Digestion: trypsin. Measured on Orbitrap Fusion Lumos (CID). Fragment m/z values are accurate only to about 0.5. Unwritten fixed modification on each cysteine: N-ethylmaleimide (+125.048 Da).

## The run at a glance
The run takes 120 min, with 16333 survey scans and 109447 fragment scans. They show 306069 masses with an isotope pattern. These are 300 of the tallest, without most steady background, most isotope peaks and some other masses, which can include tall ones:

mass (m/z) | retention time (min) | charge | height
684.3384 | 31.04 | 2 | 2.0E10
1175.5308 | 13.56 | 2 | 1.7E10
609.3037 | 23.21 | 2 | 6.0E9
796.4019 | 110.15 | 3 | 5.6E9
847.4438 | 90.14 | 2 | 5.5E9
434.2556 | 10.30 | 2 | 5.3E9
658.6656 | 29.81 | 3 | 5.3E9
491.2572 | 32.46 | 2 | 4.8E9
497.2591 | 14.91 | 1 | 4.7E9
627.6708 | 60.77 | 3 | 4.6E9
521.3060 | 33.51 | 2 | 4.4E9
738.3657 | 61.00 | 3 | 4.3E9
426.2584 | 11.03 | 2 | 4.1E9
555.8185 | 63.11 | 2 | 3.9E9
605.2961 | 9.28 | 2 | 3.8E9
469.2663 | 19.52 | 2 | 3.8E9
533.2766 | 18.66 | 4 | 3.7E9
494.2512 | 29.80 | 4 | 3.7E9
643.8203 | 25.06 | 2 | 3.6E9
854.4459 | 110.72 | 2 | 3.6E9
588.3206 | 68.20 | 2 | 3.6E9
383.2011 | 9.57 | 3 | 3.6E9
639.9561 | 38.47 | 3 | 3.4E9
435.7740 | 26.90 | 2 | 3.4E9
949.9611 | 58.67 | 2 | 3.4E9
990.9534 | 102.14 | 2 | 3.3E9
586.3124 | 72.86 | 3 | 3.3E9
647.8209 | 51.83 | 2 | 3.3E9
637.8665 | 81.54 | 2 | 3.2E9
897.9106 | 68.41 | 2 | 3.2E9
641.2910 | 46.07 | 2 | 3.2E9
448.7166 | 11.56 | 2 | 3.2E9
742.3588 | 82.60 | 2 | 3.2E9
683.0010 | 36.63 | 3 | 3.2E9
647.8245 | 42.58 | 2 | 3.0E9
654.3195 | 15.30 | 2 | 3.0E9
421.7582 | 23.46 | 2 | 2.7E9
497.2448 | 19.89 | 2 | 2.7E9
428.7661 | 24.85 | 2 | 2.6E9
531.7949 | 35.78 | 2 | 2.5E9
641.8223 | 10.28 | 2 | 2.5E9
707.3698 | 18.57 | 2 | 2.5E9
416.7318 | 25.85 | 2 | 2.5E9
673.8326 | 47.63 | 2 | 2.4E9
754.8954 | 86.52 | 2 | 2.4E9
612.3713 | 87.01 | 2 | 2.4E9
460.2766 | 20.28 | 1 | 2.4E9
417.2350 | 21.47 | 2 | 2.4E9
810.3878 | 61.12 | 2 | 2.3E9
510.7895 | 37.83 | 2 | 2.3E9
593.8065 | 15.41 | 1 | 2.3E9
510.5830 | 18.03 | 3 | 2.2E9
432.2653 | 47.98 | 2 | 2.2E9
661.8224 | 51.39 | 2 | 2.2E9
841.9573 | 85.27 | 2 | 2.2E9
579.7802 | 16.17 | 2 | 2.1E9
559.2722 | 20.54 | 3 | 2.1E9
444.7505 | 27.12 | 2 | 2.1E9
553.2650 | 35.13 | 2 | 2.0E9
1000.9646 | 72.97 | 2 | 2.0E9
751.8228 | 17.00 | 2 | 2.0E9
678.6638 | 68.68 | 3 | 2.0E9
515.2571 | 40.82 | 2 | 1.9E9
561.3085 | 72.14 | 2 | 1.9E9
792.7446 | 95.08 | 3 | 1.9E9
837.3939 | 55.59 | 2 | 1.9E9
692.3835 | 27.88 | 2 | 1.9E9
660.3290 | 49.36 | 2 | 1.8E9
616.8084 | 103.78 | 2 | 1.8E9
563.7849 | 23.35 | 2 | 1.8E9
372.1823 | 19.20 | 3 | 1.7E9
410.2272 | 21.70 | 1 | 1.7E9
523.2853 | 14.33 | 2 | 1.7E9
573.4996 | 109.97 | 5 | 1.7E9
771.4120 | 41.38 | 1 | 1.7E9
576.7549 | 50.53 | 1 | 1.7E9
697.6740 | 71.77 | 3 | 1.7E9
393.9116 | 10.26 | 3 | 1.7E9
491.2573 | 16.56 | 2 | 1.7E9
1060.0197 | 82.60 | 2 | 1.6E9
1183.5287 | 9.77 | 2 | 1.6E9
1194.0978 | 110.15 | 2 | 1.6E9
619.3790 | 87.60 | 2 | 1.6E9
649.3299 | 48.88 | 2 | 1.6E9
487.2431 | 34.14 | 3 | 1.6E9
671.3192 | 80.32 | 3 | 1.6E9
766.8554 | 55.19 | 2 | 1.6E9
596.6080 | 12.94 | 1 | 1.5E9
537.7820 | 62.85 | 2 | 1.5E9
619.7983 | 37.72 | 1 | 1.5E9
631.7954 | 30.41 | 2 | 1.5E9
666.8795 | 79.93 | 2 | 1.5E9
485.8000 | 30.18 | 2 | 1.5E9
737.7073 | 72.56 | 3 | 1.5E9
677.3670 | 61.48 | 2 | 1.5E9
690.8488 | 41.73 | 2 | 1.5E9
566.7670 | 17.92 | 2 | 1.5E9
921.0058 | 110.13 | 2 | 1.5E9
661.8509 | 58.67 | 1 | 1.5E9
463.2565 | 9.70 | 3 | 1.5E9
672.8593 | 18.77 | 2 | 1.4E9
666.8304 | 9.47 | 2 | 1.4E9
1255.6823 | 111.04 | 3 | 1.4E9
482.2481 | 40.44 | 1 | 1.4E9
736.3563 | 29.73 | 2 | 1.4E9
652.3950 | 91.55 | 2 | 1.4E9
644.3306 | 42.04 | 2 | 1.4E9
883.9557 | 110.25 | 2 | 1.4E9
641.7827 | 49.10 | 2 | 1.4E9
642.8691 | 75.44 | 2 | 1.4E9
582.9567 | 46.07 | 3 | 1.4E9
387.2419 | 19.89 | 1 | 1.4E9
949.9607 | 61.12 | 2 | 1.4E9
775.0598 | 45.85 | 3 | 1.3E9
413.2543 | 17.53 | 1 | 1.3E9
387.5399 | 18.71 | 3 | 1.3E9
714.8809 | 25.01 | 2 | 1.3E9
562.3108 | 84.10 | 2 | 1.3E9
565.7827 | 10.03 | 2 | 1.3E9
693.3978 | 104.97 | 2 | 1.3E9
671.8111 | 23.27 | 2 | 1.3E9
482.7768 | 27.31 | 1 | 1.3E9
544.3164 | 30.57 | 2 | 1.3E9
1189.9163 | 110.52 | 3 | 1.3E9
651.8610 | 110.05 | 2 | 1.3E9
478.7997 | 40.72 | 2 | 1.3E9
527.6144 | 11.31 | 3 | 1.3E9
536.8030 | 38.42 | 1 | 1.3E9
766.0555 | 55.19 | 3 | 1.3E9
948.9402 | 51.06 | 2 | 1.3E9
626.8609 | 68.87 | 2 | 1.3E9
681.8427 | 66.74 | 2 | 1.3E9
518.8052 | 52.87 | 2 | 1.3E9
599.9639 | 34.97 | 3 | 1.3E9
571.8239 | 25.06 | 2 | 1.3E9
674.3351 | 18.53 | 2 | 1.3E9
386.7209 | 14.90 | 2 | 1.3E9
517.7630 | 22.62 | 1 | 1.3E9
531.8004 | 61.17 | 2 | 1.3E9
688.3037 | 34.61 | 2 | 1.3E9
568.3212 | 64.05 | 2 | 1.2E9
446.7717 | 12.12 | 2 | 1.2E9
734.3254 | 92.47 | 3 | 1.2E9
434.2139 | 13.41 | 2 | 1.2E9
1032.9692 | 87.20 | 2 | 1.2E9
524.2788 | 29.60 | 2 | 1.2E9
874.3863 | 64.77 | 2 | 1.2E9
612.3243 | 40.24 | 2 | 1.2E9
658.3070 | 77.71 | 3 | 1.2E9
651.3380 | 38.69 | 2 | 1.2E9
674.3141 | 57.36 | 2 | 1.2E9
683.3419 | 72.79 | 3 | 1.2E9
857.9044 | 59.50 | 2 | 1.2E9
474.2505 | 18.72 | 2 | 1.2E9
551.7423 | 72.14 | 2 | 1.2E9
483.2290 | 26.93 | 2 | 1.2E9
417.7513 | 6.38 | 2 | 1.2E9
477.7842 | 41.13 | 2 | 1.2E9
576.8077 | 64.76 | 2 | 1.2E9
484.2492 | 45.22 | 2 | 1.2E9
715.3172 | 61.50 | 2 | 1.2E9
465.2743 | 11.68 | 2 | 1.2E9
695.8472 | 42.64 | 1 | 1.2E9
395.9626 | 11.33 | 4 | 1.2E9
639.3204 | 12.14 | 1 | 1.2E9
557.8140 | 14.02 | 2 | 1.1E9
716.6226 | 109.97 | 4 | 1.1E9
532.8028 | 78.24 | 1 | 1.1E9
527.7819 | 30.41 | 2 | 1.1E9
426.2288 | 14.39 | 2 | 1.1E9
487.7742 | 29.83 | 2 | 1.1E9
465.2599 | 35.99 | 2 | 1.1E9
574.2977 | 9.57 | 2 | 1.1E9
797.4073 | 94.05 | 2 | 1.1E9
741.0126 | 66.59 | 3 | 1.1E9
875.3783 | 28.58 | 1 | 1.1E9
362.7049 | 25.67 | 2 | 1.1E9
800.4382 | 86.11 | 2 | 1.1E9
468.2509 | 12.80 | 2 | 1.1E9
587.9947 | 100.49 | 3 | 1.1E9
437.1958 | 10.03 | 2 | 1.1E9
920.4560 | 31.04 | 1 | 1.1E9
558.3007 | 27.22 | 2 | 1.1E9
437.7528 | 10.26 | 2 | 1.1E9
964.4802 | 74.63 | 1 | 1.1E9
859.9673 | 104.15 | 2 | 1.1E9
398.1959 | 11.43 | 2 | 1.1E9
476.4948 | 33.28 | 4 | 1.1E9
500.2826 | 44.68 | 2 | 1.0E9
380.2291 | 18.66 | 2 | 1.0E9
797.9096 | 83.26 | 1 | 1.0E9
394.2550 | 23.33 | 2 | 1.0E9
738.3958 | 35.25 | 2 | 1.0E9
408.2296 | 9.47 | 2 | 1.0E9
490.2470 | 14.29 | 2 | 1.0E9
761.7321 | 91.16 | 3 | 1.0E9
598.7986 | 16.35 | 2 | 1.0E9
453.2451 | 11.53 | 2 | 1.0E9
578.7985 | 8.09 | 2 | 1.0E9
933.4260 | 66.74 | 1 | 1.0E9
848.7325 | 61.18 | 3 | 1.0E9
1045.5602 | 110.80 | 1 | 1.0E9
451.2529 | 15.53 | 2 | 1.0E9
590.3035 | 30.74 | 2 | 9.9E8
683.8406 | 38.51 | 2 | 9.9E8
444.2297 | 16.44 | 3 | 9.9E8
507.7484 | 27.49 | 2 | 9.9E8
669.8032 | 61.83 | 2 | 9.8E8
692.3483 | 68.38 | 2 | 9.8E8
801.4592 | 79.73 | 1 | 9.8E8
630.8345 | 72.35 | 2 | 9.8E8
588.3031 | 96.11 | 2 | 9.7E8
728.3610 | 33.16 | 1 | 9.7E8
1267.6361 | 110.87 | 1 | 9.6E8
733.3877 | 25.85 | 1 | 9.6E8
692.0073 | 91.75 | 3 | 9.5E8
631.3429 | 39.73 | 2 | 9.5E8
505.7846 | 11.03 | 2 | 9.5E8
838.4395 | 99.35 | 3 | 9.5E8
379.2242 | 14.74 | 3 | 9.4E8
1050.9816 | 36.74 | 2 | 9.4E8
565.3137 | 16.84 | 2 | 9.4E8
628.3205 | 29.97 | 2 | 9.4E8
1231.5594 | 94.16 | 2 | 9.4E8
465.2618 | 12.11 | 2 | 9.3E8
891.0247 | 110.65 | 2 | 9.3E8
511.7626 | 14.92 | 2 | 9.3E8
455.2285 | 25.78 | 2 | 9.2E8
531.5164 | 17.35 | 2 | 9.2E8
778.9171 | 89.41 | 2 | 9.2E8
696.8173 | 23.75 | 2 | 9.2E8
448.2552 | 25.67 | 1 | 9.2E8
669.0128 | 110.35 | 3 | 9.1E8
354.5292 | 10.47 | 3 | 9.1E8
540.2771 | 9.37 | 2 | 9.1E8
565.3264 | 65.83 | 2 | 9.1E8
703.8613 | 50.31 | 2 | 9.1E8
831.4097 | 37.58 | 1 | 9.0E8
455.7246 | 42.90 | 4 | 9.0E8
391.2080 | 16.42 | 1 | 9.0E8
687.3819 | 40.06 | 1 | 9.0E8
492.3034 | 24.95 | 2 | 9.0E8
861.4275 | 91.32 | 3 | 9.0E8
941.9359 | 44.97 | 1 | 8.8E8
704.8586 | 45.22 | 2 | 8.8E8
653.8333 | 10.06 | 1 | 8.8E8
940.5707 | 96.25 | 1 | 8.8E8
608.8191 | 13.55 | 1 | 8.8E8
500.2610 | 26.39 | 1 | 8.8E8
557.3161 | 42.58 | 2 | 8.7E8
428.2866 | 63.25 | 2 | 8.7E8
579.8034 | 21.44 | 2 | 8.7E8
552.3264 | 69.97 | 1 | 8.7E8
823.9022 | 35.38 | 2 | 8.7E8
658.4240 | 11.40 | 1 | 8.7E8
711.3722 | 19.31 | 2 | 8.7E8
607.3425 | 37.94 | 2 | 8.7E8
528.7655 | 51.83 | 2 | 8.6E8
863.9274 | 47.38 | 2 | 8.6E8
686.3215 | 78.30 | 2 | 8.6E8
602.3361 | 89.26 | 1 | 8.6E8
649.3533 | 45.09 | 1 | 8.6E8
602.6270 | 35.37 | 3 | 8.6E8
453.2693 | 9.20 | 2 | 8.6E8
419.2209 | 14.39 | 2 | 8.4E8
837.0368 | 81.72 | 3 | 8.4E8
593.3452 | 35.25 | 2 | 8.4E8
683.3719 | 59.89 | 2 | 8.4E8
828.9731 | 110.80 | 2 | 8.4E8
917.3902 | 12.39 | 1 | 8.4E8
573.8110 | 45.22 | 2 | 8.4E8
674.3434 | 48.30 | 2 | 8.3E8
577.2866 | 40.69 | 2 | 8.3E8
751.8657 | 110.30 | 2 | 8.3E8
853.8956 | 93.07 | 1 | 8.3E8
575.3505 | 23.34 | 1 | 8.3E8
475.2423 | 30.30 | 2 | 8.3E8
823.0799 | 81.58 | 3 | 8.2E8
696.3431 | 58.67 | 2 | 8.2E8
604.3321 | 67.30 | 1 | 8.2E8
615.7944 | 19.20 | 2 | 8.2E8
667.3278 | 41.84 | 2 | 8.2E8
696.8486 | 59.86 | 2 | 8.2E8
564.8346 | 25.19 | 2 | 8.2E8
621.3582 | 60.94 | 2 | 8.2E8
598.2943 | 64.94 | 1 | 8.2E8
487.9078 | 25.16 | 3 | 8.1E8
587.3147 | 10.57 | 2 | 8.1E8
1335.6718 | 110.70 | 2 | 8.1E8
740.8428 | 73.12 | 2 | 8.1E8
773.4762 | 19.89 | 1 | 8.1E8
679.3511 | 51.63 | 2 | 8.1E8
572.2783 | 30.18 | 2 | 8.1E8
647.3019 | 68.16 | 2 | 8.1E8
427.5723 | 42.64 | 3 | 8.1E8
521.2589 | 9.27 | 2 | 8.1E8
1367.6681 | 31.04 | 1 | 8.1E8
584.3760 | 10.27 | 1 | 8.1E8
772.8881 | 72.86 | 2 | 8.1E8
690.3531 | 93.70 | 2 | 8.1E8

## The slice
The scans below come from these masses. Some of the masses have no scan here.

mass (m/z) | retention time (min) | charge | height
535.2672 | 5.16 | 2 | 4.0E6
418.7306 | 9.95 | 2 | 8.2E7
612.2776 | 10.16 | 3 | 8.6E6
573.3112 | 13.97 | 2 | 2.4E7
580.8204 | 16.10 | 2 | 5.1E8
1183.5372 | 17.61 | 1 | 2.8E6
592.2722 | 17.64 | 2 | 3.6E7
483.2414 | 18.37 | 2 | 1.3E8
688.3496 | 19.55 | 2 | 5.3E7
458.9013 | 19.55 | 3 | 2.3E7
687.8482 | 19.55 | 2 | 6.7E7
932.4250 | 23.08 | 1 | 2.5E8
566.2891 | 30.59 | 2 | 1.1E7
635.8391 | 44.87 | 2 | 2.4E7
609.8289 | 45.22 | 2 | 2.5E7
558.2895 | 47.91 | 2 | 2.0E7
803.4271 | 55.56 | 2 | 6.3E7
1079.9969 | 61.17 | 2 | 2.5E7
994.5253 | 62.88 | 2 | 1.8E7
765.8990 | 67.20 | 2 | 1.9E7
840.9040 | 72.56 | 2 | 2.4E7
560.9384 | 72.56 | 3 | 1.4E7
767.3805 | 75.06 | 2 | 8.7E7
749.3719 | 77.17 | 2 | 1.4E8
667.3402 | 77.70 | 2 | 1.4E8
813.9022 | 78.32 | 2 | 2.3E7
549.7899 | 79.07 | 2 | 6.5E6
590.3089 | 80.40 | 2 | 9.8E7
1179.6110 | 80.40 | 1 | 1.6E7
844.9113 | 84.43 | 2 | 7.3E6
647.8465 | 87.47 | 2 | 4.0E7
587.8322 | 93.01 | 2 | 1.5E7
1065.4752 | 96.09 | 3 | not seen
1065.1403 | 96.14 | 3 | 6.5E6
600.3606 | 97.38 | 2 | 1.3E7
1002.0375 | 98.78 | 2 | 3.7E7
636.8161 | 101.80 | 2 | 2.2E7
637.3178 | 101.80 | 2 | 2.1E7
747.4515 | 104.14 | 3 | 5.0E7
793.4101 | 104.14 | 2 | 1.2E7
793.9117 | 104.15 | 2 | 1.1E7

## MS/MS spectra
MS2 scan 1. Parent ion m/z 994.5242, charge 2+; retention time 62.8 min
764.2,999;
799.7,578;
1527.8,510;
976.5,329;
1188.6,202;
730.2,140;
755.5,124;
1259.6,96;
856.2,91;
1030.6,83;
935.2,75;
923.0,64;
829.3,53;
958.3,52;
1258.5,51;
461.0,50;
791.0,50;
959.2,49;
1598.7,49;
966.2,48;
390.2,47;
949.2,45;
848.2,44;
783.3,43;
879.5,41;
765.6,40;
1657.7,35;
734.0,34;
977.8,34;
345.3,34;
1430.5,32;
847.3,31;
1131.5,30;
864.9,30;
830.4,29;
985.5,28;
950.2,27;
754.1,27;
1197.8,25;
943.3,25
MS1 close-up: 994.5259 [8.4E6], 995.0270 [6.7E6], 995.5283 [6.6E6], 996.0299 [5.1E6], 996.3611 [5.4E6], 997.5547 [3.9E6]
Top candidate: LYIAPGNAGTSNVGENVAIK (secure, 99%)
What each peak is:
390.2  b3+
461.0  b4+
730.2  y7+
755.5  y16-H2O++
764.2  y16++
783.3  b8-NH3+
791.0  y17-H2O++
799.7  y17++
847.3  y18-H2O++
856.2  y18++
943.3  y9+
958.3  b10+
985.5  precursor-H2O++
1030.6  y10+
1188.6  y12+
1258.5  b13+
1259.6  y13+
1430.5  y15+
1527.8  y16+
1598.7  y17+
1657.7  b17+

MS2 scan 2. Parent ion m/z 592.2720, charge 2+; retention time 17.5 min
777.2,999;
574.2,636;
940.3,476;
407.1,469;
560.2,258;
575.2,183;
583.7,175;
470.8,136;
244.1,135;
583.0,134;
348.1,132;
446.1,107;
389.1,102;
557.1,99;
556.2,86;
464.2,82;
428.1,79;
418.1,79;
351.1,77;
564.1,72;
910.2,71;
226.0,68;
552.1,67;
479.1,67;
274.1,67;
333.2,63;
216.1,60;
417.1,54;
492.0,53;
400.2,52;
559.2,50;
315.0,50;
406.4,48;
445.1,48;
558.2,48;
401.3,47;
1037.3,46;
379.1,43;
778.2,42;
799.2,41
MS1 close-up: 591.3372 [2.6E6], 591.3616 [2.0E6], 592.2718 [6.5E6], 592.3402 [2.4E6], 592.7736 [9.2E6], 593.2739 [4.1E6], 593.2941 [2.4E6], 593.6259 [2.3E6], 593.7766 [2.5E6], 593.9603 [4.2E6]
Top candidate: NEYPQYDVR (secure, 99%)
What each peak is:
216.1  a2+
226.0  b2-H2O+
244.1  b2+
274.1  y2+
379.1  a3+
389.1  y3+ or b3-H2O+
407.1  b3+
470.8  y7++
552.1  y4+
583.0  precursor-H2O++
777.2  y6+
910.2  b7+
940.3  y7+

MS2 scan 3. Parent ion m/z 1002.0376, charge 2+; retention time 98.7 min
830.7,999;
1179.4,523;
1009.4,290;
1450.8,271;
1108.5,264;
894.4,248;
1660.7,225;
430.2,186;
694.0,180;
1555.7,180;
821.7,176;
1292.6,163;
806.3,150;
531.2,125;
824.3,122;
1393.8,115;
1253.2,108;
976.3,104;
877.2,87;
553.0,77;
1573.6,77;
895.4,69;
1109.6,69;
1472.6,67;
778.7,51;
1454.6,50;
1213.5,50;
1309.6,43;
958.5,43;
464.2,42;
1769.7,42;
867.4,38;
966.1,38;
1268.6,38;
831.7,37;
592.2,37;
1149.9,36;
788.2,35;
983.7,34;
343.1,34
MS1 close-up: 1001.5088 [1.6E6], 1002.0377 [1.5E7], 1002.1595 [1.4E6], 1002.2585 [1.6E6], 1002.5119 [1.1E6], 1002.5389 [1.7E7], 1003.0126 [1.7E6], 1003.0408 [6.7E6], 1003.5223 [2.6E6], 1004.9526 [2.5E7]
Top candidate: VDGAPIGTIAVDSIYTPVSK (secure, 99%)
What each peak is:
343.1  b4+
430.2  y4+
531.2  y5+
553.0  b6+
592.2  b7-H2O+
806.3  b9-H2O+
824.3  b9+
830.7  y16++
867.4  a10+
877.2  b10-H2O+ or y8-NH3+
894.4  y8+
976.3  b11-H2O+
1009.4  y9+
1108.5  y10+
1179.4  y11+
1292.6  y12+
1309.6  b14+
1393.8  y13+
1450.8  y14+
1454.6  b15-H2O+
1472.6  b15+
1555.7  b16-H2O+
1573.6  b16+
1660.7  y16+
1769.7  b18+

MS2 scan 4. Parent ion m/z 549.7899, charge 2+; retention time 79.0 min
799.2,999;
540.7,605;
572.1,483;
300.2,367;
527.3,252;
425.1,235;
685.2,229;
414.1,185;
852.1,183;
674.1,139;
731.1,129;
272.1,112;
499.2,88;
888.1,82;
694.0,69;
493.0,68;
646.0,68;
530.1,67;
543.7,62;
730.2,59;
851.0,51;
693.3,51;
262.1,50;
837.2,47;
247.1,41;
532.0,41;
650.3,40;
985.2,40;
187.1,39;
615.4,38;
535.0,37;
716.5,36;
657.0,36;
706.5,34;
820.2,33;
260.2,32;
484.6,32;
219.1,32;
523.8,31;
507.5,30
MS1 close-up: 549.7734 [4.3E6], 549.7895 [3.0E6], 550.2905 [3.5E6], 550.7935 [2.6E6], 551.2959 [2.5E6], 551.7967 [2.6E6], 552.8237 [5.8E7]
Top candidate: LWNLFYSR (secure, 99%)
What each peak is:
262.1  y2+
272.1  a2+
300.2  b2+
414.1  b3+
425.1  y3+
499.2  a4+
527.3  b4+
540.7  precursor-H2O++
572.1  y4+
674.1  b5+
685.2  y5+
799.2  y6+
820.2  b6-NH3+
837.2  b6+

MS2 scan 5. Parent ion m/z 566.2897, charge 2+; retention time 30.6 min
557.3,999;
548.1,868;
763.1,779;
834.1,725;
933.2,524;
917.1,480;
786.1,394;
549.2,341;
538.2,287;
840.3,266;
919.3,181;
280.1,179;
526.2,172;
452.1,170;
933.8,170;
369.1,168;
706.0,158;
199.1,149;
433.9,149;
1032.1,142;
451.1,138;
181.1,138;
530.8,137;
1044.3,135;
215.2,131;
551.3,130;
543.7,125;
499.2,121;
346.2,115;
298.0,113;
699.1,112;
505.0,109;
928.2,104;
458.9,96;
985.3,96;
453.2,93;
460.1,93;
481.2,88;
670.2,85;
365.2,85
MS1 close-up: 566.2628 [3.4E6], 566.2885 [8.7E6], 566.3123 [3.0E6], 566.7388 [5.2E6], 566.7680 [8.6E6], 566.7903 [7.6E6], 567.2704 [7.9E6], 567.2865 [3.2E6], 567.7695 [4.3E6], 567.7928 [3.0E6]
Top candidate: PTVAGMIEEGK (secure, 99%)
What each peak is:
199.1  b2+
280.1  b3-H2O+
298.0  b3+
369.1  b4+
557.3  precursor-H2O++
670.2  b7+
706.0  y6+
763.1  y7+
834.1  y8+
928.2  b9+
933.2  y9+
985.3  b10+

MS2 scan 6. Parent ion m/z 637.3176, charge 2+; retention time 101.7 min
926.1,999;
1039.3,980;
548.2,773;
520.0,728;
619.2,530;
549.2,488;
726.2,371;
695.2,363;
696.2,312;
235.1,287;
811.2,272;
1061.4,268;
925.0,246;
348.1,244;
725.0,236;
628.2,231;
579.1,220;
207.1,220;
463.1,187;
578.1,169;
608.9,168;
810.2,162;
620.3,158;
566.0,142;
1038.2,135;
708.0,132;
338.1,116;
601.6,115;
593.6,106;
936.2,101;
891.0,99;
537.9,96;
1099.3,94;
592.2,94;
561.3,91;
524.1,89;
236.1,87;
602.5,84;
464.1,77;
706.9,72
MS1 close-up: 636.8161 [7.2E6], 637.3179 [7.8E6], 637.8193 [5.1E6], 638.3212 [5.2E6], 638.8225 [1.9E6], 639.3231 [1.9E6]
Top candidate: SFLDDFPIYR at M+1 (secure, 99%)
What each peak is:
207.1  a2+
235.1  b2+
338.1  y2+
348.1  b3+
463.1  b4+
464.1  b4+ 13C
520.0  y8++
548.2  y4+
578.1  b5+
593.6  y9++
695.2  y5+
706.9  b6-H2O+
725.0  b6+
810.2  y6+
1038.2  y8+

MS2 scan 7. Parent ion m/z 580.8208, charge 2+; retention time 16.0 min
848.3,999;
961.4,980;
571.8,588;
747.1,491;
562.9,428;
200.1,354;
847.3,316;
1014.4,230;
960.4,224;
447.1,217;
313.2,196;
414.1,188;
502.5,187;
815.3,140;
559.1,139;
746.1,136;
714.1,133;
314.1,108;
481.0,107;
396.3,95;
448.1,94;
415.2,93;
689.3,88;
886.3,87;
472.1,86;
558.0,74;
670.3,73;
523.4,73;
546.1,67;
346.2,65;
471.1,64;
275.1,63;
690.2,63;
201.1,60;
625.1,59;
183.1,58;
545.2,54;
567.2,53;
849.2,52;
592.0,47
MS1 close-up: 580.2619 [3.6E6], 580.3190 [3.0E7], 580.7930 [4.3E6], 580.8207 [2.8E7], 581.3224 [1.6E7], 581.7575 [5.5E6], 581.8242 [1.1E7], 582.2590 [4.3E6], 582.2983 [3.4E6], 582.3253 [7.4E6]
Top candidate: AQITGLETAQK at M+1 (secure, 99%)
What each peak is:
183.1  b2-NH3+
200.1  b2+
275.1  y2+
313.2  b3+
346.2  y3+
396.3  b4-H2O+
414.1  b4+
447.1  y4+
471.1  b5+
481.0  y9++
558.0  y5-H2O+
559.1  y5-NH3+
567.2  b6-NH3+
689.3  y6+
746.1  y7+
847.3  y8+
960.4  y9+

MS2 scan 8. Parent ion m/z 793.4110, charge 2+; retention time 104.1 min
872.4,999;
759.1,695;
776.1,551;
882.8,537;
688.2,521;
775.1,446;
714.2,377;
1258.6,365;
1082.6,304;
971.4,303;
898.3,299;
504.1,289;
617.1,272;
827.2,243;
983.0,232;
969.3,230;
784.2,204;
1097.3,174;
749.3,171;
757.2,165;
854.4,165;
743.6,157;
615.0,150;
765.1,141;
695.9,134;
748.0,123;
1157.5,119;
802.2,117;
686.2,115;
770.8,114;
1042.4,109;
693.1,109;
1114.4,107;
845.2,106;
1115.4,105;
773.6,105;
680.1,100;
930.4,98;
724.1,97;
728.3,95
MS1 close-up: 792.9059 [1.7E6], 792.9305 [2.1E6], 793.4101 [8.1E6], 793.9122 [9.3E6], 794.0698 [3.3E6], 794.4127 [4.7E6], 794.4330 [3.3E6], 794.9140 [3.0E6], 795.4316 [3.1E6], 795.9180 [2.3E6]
Top candidate: VCTDAVLAAIDIEK (secure, 99%)
What each peak is:
504.1  y4+
615.0  b5+
617.1  y5+
686.2  a6+
688.2  y6+
714.2  b6+
759.1  y7+
784.2  precursor-H2O++
827.2  b7+
854.4  y8-H2O+
872.4  y8+
898.3  b8+
969.3  b9+
971.4  y9+
1042.4  y10+
1082.6  b10+
1157.5  y11+
1258.6  y12+

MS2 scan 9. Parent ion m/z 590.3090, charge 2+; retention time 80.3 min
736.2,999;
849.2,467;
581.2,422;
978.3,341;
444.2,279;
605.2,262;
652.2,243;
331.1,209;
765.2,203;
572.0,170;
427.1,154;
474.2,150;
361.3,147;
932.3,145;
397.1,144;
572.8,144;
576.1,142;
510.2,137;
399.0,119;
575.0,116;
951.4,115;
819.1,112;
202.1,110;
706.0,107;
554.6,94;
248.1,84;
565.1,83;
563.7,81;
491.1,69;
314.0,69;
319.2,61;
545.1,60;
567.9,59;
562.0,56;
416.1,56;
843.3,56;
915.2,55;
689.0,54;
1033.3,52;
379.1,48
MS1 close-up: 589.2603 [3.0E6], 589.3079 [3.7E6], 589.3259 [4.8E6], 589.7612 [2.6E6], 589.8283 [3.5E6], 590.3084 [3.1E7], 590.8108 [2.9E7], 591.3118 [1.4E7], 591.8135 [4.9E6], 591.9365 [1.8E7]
Top candidate: SNEIMMLLTK (secure, 99%)
What each peak is:
202.1  b2+
248.1  y2+
314.0  b3-NH3+
331.1  b3+
361.3  y3+
427.1  b4-NH3+
444.2  b4+
474.2  y4+
575.0  b5+
581.2  precursor-H2O++
605.2  y5+
689.0  b6-NH3+
706.0  b6+
736.2  y6+
819.1  b7+
849.2  y7+
915.2  b8-NH3+
932.3  b8+
978.3  y8+
1033.3  b9+

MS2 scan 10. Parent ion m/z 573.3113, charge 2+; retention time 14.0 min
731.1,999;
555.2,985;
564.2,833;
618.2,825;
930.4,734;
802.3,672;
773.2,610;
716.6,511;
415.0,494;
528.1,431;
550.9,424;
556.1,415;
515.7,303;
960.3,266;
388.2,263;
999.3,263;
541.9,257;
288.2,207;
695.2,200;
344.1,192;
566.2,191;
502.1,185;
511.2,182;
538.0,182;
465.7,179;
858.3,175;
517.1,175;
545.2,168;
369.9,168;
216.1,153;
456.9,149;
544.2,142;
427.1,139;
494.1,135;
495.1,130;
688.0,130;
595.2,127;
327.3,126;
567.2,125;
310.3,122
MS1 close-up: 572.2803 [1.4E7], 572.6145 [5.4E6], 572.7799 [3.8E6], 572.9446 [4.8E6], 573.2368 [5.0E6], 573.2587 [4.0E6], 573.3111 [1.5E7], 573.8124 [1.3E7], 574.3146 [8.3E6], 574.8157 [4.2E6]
Top candidate: TNQAITEGAIK (secure, 99%)
What each peak is:
216.1  b2+
344.1  b3+
388.2  y4+
415.0  b4+
465.7  y9++
511.2  b5-NH3+
517.1  y5+
528.1  b5+
564.2  precursor-H2O++
618.2  y6+
731.1  y7+
802.3  y8+
858.3  a9+
930.4  y9+
999.3  b10+

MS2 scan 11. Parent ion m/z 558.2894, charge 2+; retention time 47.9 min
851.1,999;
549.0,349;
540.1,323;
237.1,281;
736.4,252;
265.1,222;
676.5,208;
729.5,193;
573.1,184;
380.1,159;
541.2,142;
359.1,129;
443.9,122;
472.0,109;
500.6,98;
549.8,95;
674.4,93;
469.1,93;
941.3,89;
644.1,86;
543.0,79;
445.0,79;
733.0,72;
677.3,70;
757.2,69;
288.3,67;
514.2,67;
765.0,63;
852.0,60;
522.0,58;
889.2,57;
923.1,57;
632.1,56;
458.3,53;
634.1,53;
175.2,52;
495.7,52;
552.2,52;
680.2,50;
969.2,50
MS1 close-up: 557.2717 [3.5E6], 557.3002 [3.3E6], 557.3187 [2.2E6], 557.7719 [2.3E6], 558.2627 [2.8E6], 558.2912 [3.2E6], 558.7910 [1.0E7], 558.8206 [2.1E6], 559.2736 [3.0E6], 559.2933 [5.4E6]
Top candidate: TYDYTLAIR (secure, 99%)
What each peak is:
175.2  y1+
237.1  a2+
265.1  b2+
359.1  y3+
380.1  b3+
472.0  y4+
543.0  b4+
549.0  precursor-H2O++
573.1  y5+
644.1  b5+
736.4  y6+
757.2  b6+
851.1  y7+
852.0  y7+ 13C
941.3  b8+

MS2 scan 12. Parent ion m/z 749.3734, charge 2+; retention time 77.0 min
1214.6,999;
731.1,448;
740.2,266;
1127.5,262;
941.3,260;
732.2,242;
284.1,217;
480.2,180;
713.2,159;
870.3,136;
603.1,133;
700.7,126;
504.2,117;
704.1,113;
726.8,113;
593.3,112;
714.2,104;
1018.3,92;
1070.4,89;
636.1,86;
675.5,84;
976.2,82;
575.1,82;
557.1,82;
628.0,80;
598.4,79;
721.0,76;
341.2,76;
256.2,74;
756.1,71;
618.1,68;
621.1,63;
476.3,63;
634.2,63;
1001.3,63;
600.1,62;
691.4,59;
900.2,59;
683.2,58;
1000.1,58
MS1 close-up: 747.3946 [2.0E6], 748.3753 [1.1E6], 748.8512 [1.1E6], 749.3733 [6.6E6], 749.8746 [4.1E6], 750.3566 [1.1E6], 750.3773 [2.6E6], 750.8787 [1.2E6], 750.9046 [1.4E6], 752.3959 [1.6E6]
Top candidate: PWSGEANYISVFK (secure, 99%)
What each peak is:
256.2  a2+
284.1  b2+
480.2  y4+
557.1  b5+
593.3  y5+
600.1  a6+
628.0  b6+
700.7  y12++
740.2  precursor-H2O++
870.3  y7+
941.3  y8+
1001.3  b9-NH3+
1018.3  b9+
1070.4  y9+
1127.5  y10+
1214.6  y11+

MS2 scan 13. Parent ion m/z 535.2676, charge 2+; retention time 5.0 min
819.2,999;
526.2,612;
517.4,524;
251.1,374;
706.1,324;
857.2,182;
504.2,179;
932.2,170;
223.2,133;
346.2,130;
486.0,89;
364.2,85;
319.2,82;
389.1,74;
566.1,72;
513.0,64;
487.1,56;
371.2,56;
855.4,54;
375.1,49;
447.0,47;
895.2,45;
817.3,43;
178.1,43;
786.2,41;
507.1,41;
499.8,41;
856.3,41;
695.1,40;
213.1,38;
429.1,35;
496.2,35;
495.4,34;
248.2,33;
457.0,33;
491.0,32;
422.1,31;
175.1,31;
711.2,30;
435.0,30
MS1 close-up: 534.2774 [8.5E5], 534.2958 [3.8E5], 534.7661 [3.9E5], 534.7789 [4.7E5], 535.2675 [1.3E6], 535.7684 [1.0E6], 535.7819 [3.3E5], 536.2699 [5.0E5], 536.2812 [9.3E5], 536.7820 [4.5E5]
Top candidate: HLISDEAER (secure, 99%)
What each peak is:
175.1  y1+
223.2  a2+
251.1  b2+
346.2  b3-H2O+
364.2  b3+
375.1  y3+
486.0  y4-H2O+
504.2  y4+
526.2  precursor-H2O++
566.1  b5+
695.1  b6+
706.1  y6+
819.2  y7+
895.2  b8+
932.2  y8+

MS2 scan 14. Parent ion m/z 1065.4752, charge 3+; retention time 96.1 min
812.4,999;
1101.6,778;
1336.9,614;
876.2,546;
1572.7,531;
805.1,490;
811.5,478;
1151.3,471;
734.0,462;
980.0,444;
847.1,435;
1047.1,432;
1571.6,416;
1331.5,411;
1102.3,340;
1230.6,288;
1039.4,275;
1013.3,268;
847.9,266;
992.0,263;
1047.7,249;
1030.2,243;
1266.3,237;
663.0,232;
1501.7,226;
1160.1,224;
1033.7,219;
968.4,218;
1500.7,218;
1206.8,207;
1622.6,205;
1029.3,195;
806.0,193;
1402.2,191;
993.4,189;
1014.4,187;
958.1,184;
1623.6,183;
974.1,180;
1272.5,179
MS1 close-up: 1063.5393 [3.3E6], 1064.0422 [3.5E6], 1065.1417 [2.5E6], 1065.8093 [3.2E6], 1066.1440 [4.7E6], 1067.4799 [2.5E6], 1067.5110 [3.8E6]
Top candidate: GVSFMENQVGWHGAAPNDEQYAAAMEDLR at M+1 (probable, 95%)
What each peak is:
663.0  y5+
734.0  y6+
805.1  y7+
806.0  y7+ 13C
811.5  y14++
847.1  y15++
876.2  y8+
974.1  b9-H2O+
980.0  y18++
992.0  b9+
1039.4  y9+
1101.6  y20++
1151.3  y21++
1230.6  b23++
1266.3  b24++
1272.5  y23++
1331.5  b25++
1336.9  y24++
1402.2  y25++
1571.6  b15+
1622.6  y14+
1623.6  y14+ 13C

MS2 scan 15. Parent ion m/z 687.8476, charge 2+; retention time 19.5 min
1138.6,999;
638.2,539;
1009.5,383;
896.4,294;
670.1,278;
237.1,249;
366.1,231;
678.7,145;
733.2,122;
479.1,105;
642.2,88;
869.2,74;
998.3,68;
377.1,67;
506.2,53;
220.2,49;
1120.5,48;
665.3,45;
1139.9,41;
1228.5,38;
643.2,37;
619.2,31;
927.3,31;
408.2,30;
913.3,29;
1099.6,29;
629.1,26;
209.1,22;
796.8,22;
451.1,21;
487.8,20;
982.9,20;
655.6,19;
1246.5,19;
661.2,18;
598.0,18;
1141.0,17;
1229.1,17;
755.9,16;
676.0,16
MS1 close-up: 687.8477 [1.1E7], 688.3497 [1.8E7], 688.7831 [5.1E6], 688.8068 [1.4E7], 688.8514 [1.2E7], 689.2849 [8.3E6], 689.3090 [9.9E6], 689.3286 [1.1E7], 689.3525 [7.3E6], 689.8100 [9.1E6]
Top candidate: VHELYNIETEK (secure, 99%)
What each peak is:
209.1  a2+
237.1  b2+
366.1  b3+
377.1  y3+
451.1  a4+
479.1  b4+
506.2  y4+
619.2  y5+
638.2  y10++
642.2  b5+
643.2  b5+ 13C
678.7  precursor-H2O++
733.2  y6+
869.2  b7+
896.4  y7+
998.3  b8+
1009.5  y8+
1099.6  b9+
1120.5  y9-H2O+
1138.6  y9+
1228.5  b10+

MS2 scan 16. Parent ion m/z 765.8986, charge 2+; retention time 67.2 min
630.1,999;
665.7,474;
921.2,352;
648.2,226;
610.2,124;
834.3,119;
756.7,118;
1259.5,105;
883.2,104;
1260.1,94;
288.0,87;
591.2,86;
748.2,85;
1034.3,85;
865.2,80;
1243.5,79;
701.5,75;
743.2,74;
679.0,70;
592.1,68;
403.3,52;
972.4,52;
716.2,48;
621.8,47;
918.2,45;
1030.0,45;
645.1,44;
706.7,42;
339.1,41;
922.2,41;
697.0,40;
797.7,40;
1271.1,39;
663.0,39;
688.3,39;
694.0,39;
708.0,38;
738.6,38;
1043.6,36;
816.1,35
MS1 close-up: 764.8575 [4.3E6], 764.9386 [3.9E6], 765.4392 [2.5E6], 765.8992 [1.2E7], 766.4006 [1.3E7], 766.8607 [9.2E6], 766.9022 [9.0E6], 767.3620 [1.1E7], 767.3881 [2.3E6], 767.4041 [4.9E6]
Top candidate: VTAPQISWGSTDIR (secure, 99%)
What each peak is:
288.0  y2+
403.3  y3+
591.2  y5+
610.2  b6+
630.1  y11++
648.2  y6+
665.7  y12++
716.2  y13++
756.7  precursor-H2O++
834.3  y7+
865.2  b8-H2O+
883.2  b8+
921.2  y8+
922.2  y8+ 13C
1034.3  y9+
1243.5  b12+
1259.5  y11+

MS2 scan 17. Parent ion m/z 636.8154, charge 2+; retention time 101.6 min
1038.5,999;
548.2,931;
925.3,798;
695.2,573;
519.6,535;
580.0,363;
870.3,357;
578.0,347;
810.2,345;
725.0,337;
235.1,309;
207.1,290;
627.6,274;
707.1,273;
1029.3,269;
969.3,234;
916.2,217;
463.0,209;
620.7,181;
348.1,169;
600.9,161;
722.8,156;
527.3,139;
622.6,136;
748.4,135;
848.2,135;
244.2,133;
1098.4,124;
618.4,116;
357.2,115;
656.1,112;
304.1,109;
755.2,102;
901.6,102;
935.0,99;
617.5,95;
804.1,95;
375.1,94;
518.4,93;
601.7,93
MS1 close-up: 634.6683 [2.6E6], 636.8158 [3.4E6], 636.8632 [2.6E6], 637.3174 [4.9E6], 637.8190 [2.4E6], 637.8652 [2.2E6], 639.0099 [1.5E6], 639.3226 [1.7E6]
Top candidate: SFLDDFPIYR (secure, 99%)
What each peak is:
207.1  a2+
235.1  b2+
348.1  b3+
463.0  b4+
519.6  y8++
548.2  y4+
578.0  b5+
627.6  precursor-H2O++
695.2  y5+
707.1  b6-H2O+
725.0  b6+
804.1  b7-H2O+
810.2  y6+
925.3  y7+
1038.5  y8+
1098.4  b9+

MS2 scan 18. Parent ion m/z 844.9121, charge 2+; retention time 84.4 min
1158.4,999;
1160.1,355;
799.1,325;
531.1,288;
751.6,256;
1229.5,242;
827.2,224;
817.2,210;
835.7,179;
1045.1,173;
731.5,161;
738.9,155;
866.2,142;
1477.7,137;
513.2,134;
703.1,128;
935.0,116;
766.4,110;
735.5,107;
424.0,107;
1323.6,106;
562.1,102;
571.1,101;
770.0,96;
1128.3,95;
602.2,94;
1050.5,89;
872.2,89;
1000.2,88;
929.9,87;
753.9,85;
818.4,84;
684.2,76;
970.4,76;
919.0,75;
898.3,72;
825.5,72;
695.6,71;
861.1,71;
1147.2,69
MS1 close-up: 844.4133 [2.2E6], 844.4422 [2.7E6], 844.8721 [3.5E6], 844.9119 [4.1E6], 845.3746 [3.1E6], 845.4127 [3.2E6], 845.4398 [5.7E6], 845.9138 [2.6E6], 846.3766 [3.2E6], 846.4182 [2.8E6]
Top candidate: SVGSEAPYVDLFYNK (secure, 99%)
What each peak is:
424.0  y3+
513.2  b6-H2O+
531.1  b6+
571.1  y4+
684.2  y5+
751.6  y13++
799.1  y6+
835.7  precursor-H2O++
872.2  b9-H2O+
898.3  y7+
1158.4  y9+
1229.5  y10+

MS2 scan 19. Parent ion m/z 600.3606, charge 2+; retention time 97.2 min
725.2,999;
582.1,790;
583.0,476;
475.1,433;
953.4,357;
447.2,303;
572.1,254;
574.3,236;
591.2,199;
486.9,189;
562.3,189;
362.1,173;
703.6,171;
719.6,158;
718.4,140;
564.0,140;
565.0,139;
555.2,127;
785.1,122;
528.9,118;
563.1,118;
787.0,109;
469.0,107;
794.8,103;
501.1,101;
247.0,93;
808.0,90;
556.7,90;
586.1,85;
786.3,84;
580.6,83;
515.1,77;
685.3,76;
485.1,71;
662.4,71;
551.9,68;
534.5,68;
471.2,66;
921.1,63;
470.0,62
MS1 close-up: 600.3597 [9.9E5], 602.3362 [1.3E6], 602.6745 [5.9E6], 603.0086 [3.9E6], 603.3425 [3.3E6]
Top candidate: FVDIPIIVAGR (uncertain, 50%)
What each peak is:
247.0  b2+
362.1  b3+
447.2  a4+
475.1  b4+
515.1  y5+
572.1  b5+
591.2  precursor-H2O++
685.3  b6+
725.2  y7+
953.4  y9+

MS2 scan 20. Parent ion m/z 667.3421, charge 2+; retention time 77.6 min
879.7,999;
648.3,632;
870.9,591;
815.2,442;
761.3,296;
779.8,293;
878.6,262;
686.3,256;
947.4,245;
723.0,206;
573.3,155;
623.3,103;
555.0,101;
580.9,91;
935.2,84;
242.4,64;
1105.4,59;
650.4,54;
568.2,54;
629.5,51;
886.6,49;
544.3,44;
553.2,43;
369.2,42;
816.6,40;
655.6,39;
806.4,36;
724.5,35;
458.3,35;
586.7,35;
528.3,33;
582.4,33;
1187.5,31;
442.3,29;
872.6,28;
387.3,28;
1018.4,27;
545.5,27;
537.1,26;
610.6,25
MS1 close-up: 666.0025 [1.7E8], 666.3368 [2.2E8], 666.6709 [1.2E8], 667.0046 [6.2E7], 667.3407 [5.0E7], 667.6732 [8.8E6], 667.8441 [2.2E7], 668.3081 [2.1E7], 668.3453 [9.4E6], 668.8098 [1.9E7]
Top candidate: LDSAWIPEFQK (secure, 99%)
What each peak is:
369.2  b4-H2O+
387.3  b4+
544.3  y9-H2O++
553.2  y9++
573.3  b5+
610.6  y10++
648.3  y5+
686.3  b6+
761.3  y6+
947.4  y7+
1018.4  y8+
1105.4  y9+
1187.5  b10+

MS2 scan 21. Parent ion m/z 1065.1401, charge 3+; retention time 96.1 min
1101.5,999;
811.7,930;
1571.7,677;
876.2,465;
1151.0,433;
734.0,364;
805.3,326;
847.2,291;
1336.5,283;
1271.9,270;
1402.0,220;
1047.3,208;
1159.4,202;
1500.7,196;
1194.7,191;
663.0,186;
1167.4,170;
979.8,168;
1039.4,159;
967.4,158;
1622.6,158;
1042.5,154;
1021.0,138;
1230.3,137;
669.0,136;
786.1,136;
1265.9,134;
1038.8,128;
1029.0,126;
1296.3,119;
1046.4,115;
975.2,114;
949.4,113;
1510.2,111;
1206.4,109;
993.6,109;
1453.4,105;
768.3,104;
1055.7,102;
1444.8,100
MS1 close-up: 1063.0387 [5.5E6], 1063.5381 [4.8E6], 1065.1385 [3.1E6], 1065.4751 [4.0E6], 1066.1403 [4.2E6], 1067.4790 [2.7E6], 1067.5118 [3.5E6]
Top candidate: GVSFMENQVGWHGAAPNDEQYAAAMEDLR (secure, 99%)
What each peak is:
663.0  y5+
734.0  y6+
786.1  b15++
805.3  y7+
811.7  y14++
847.2  y15++
876.2  y8+
949.4  b18++
979.8  y18++
1039.4  y9+
1046.4  y28+++
1101.5  y20++
1151.0  y21++
1159.4  b21++
1167.4  y10+
1230.3  b23++
1265.9  b24++
1271.9  y23++
1296.3  y11+
1336.5  y24++
1402.0  y25++
1444.8  b27-H2O++
1453.4  b27++
1500.7  b14+
1510.2  b28++ or y27-H2O++
1571.7  b15+
1622.6  y14+

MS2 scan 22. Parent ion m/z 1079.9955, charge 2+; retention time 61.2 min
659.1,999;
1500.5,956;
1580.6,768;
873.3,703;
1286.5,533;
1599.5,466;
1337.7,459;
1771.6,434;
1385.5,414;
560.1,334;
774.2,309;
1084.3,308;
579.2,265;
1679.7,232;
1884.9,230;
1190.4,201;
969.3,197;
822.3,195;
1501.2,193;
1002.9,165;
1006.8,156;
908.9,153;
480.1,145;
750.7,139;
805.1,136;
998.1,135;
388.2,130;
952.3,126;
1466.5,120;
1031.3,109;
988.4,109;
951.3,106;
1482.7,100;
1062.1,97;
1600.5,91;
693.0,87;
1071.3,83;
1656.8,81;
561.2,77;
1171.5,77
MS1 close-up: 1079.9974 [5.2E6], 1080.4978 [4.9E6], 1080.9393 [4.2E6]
Top candidate: PGTSHVNEFDSDVDVGDLQK (secure, 99%)
What each peak is:
388.2  y3+
480.1  b5+
560.1  y5+
579.2  b6+
659.1  y6+
750.7  b14++
774.2  y7+
805.1  b8-NH3+
822.3  b8+
873.3  y8+
908.9  y16++
951.3  b9-H2O+
952.3  b9-NH3+
969.3  b9+
988.4  y9+
1002.9  y18++
1006.8  b19++
1031.3  y19++
1084.3  b10+
1171.5  b11+
1190.4  y11+
1286.5  b12+
1337.7  y12+
1385.5  b13+
1466.5  y13+
1500.5  b14+
1580.6  y14+
1599.5  b15+
1600.5  b15+ 13C
1656.8  b16+
1679.7  y15+
1771.6  b17+
1884.9  b18+

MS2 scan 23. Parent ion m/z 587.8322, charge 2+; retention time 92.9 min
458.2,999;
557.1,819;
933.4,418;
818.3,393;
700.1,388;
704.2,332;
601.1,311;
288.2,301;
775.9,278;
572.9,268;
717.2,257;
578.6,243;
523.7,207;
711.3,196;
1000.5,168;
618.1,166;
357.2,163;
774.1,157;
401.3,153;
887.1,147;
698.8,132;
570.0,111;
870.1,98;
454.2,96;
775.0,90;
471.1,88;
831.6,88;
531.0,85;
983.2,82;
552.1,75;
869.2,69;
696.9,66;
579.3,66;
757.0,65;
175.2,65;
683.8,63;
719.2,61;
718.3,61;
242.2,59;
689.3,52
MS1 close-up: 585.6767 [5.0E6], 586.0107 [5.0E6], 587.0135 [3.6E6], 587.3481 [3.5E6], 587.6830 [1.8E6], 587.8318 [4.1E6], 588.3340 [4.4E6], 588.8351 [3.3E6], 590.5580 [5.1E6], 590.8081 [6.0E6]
Top candidate: AGLDNFVGLIR (secure, 99%)
What each peak is:
175.2  y1+
242.2  b3+
288.2  y2+
357.2  b4+
401.3  y3+
454.2  b5-NH3+
458.2  y4+
471.1  b5+
523.7  y9++
552.1  y10++
557.1  y5+
578.6  precursor-H2O++
601.1  b6-NH3+
618.1  b6+
689.3  a7+
704.2  y6+
717.2  b7+
718.3  b7+ 13C
774.1  b8+
775.0  b8+ 13C
818.3  y7+
869.2  b9-H2O+
887.1  b9+
933.4  y8+
1000.5  b10+

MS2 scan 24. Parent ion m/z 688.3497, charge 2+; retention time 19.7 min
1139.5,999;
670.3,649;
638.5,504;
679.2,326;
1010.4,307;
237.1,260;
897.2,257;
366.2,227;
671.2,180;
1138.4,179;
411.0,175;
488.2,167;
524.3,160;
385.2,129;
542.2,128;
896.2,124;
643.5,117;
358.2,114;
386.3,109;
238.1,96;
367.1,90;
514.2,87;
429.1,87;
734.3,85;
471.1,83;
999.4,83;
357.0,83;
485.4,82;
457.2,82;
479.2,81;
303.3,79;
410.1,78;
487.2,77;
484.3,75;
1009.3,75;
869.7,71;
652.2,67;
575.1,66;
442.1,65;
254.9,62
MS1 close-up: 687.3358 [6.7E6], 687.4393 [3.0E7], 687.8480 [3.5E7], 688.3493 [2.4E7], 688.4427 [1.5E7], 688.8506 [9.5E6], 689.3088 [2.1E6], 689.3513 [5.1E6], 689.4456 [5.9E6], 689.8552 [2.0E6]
Top candidate: VHELYNIETEK at M+1 (secure, 98%)
What each peak is:
237.1  b2+
358.2  y6-H2O++
366.2  b3+
479.2  b4+
488.2  y4-H2O+
638.5  y10++
679.2  precursor-H2O++
896.2  y7+
1009.3  y8+
1138.4  y9+

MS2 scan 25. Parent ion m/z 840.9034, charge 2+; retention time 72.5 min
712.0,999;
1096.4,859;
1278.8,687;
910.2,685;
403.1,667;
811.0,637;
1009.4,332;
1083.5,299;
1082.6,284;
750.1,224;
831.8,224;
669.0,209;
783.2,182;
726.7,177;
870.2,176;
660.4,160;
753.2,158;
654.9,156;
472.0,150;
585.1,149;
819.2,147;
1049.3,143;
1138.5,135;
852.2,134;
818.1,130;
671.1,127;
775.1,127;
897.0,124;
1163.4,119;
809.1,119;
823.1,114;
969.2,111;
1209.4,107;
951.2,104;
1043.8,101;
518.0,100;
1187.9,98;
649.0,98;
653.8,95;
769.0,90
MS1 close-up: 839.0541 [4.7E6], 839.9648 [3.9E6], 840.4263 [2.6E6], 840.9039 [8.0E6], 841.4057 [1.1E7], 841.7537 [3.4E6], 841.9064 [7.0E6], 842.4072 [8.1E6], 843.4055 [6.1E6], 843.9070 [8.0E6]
Top candidate: DLDQISVVVGHDCR (secure, 99%)
What each peak is:
403.1  y2+
472.0  b4+
518.0  y3+
585.1  b5+
712.0  y5+
726.7  y12++
753.2  b7-H2O+
783.2  y13++
811.0  y6+
831.8  precursor-H2O++
852.2  b8-H2O+
870.2  b8+
910.2  y7+
951.2  b9-H2O+
969.2  b9+
1009.4  y8+
1096.4  y9+
1163.4  b11+
1209.4  y10+

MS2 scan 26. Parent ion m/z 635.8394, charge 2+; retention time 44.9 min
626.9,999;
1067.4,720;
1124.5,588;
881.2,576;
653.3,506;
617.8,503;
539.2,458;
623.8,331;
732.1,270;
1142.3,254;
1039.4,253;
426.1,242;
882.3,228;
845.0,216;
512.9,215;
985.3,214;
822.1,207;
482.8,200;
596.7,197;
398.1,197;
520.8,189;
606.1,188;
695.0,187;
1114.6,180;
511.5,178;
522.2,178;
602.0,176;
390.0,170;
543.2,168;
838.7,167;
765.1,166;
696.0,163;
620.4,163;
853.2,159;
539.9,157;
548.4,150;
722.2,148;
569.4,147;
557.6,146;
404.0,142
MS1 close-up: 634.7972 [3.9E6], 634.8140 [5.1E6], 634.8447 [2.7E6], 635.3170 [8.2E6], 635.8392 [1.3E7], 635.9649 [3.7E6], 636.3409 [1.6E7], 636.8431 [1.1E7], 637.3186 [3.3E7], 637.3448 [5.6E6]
Top candidate: RVAVLNCWGK (secure, 99%)
What each peak is:
390.0  y3+
398.1  a4+
426.1  b4+
522.2  b5-NH3+
539.2  b5+
557.6  y9++
617.8  y4+
626.9  precursor-H2O++
653.3  b6+
732.1  y5+
845.0  y6+
881.2  b7+
882.3  b7+ 13C
1067.4  b8+
1114.6  y9+
1124.5  b9+

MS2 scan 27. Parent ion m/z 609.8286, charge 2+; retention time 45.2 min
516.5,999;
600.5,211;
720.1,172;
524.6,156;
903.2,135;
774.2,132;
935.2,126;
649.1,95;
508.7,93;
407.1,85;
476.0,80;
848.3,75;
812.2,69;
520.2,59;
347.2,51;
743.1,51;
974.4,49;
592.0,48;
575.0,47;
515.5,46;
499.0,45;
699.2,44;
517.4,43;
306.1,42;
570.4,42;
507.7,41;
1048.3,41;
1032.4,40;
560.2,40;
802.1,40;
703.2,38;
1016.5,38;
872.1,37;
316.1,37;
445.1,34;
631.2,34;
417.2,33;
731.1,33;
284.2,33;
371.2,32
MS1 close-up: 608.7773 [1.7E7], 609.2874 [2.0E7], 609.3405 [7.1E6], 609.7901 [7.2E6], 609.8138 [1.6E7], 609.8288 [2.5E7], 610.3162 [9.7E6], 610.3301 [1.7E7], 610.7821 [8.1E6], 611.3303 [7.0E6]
Top candidate: VALSQAELTMR (secure, 99%)
What each peak is:
284.2  b3+
306.1  y2+
371.2  b4+
407.1  y3+
499.0  b5+
520.2  y4+
524.6  y9++
560.2  y10++
600.5  precursor-H2O++
631.2  y5-H2O+
649.1  y5+
699.2  b7+
703.2  y6-NH3+
720.1  y6+
812.2  b8+
848.3  y7+
935.2  y8+
1016.5  a10+
1048.3  y9+

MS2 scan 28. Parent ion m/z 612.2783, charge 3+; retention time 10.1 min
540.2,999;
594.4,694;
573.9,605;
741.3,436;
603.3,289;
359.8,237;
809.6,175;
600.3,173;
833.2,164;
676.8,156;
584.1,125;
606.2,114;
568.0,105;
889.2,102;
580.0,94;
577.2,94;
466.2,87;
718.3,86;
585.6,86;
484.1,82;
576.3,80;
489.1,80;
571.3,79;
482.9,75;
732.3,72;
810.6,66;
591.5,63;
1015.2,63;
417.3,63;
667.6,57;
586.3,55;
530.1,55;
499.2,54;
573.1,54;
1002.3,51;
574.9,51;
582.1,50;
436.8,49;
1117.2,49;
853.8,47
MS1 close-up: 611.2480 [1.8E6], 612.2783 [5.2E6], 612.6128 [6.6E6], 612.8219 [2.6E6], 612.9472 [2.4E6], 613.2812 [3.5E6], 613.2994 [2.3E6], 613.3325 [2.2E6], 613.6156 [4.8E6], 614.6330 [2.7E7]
Top candidate: DTHEENYLDTQEGRK (secure, 99%)
What each peak is:
359.8  y3+ or y6++
417.3  y7++
482.9  b4+
489.1  y4+
540.2  y13+++
573.9  y14+++
584.1  a5+
603.3  y10-H2O++
606.2  precursor-H2O+++
667.6  y11-H2O++
676.8  y11++
718.3  y6+
732.3  y12-H2O++
741.3  y12++
809.6  y13++
833.2  y7+
889.2  b7+
1002.3  b8+
1117.2  b9+

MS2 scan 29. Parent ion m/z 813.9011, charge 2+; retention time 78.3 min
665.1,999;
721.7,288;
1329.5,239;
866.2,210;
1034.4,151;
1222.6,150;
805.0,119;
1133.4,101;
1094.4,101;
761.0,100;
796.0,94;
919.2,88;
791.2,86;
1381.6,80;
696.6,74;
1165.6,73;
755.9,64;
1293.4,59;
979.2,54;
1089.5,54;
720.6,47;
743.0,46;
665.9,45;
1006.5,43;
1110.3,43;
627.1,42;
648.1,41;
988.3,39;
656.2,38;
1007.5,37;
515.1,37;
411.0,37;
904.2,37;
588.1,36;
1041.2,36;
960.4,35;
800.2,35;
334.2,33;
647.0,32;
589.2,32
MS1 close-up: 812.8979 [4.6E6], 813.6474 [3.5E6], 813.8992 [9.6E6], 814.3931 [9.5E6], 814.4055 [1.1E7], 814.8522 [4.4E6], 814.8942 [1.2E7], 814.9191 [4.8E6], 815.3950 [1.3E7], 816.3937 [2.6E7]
Top candidate: ALLPVVDYEHCSR (secure, 99%)
What each peak is:
627.1  y4+
656.2  y10-H2O++
665.1  y10++
721.7  y11++
805.0  precursor-H2O++
919.2  y6+
1034.4  y7+
1133.4  y8+
1329.5  y10+

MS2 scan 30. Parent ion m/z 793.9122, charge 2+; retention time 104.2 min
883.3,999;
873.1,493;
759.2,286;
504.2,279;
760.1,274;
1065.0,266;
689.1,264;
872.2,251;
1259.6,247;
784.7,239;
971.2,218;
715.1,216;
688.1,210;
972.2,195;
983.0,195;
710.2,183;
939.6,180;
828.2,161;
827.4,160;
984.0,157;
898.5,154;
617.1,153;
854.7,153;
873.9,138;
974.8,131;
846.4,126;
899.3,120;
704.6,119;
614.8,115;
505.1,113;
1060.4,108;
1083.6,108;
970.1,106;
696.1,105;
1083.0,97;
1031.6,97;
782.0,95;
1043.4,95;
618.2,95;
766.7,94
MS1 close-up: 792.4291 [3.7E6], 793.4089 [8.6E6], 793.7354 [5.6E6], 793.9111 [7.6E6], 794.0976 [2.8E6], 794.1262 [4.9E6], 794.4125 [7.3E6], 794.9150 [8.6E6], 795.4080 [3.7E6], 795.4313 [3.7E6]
Top candidate: VCTDAVLAAIDIEK at M+1 (favoured, 80%)
What each peak is:
504.2  y4+
505.1  y4+ 13C
617.1  y5+
688.1  y6+
696.1  b6-H2O+
759.2  y7+
827.4  b7+
872.2  y8+
971.2  y9+

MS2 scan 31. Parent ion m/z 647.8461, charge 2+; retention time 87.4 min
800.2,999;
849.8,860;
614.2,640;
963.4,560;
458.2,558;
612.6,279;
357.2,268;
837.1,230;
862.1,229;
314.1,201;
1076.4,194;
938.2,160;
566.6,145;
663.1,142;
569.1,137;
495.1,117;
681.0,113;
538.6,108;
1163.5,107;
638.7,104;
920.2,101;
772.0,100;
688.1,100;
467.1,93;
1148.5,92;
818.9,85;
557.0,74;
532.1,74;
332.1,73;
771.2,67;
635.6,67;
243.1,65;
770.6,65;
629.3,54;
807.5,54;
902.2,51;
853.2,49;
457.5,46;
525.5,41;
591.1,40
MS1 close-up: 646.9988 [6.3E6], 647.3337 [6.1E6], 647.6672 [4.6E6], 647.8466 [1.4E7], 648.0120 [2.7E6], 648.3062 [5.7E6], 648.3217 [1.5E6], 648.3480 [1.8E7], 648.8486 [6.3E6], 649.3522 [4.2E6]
Top candidate: MSIYWGVTPLK (secure, 99%)
What each peak is:
243.1  y2-NH3+
314.1  b3-H2O+
332.1  b3+
357.2  y3+
458.2  y4+
467.1  a4+
495.1  b4+
538.6  y9++
557.0  y5+
614.2  y6+
638.7  precursor-H2O++
663.1  b5-H2O+
681.0  b5+
800.2  y7+
837.1  b7+
920.2  b8-H2O+
938.2  b8+
963.4  y8+
1076.4  y9+
1148.5  b10+
1163.5  y10+

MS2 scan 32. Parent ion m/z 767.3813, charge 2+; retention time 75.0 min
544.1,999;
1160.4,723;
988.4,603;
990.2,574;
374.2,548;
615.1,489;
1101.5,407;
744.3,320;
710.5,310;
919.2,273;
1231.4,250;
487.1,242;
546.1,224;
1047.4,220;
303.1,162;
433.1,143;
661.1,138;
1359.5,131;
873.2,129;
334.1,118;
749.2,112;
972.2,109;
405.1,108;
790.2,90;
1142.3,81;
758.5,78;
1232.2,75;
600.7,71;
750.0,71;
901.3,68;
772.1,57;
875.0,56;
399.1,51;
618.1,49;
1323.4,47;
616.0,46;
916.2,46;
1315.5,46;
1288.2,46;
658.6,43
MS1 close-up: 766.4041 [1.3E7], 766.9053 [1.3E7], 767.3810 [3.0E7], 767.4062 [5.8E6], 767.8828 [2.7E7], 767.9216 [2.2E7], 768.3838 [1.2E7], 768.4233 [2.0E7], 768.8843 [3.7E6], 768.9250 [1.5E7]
Top candidate: AFDVLDEEAGLAQR (secure, 99%)
What each peak is:
303.1  y2+
334.1  b3+
374.2  y3+
405.1  a4+
433.1  b4+
487.1  y4+
544.1  y5+
546.1  b5+
600.7  y11++
615.1  y6+
616.0  y6+ 13C
661.1  b6+
744.3  y7+
758.5  precursor-H2O++
772.1  b7-H2O+
790.2  b7+
873.2  y8+
901.3  b8-H2O+
919.2  b8+
972.2  b9-H2O+
988.4  y9+
990.2  b9+
1047.4  b10+
1101.5  y10+
1142.3  b11-H2O+
1160.4  b11+
1231.4  b12+
1232.2  b12+ 13C
1315.5  y12+
1359.5  b13+

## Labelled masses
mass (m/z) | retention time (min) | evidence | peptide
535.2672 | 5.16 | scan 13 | HLISDEAER
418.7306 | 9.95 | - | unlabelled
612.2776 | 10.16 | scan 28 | DTHEENYLDTQEGRK
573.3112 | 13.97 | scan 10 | TNQAITEGAIK
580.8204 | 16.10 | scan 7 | AQITGLETAQK at M+1
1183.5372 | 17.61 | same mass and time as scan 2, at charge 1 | NEYPQYDVR
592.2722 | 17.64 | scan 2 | NEYPQYDVR
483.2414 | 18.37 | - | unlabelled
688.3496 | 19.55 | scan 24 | VHELYNIETEK at M+1
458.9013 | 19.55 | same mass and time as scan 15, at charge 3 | VHELYNIETEK
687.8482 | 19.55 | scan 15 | VHELYNIETEK
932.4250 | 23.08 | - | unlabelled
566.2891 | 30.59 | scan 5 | PTVAGMIEEGK
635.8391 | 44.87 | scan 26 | RVAVLNCWGK
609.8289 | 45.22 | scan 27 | VALSQAELTMR
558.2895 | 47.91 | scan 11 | TYDYTLAIR
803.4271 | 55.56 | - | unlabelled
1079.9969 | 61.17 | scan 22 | PGTSHVNEFDSDVDVGDLQK
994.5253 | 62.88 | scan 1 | LYIAPGNAGTSNVGENVAIK
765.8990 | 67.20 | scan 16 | VTAPQISWGSTDIR
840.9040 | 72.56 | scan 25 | DLDQISVVVGHDCR
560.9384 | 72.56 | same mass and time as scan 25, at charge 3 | DLDQISVVVGHDCR
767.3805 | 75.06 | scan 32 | AFDVLDEEAGLAQR
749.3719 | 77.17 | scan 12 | PWSGEANYISVFK
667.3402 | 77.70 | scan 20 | LDSAWIPEFQK
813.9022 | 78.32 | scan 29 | ALLPVVDYEHCSR
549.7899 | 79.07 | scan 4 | LWNLFYSR
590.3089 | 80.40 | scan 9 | SNEIMMLLTK
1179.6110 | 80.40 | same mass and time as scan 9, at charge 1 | SNEIMMLLTK
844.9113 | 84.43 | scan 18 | SVGSEAPYVDLFYNK
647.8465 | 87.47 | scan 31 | MSIYWGVTPLK
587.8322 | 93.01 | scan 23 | AGLDNFVGLIR
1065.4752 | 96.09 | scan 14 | GVSFMENQVGWHGAAPNDEQYAAAMEDLR at M+1
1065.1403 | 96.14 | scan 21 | GVSFMENQVGWHGAAPNDEQYAAAMEDLR
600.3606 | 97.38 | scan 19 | FVDIPIIVAGR (only a guess)
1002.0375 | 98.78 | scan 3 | VDGAPIGTIAVDSIYTPVSK
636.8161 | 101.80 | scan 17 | SFLDDFPIYR
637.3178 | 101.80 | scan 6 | SFLDDFPIYR at M+1
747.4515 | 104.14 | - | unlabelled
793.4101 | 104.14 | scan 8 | VCTDAVLAAIDIEK
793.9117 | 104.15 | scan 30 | VCTDAVLAAIDIEK at M+1 (uncertain)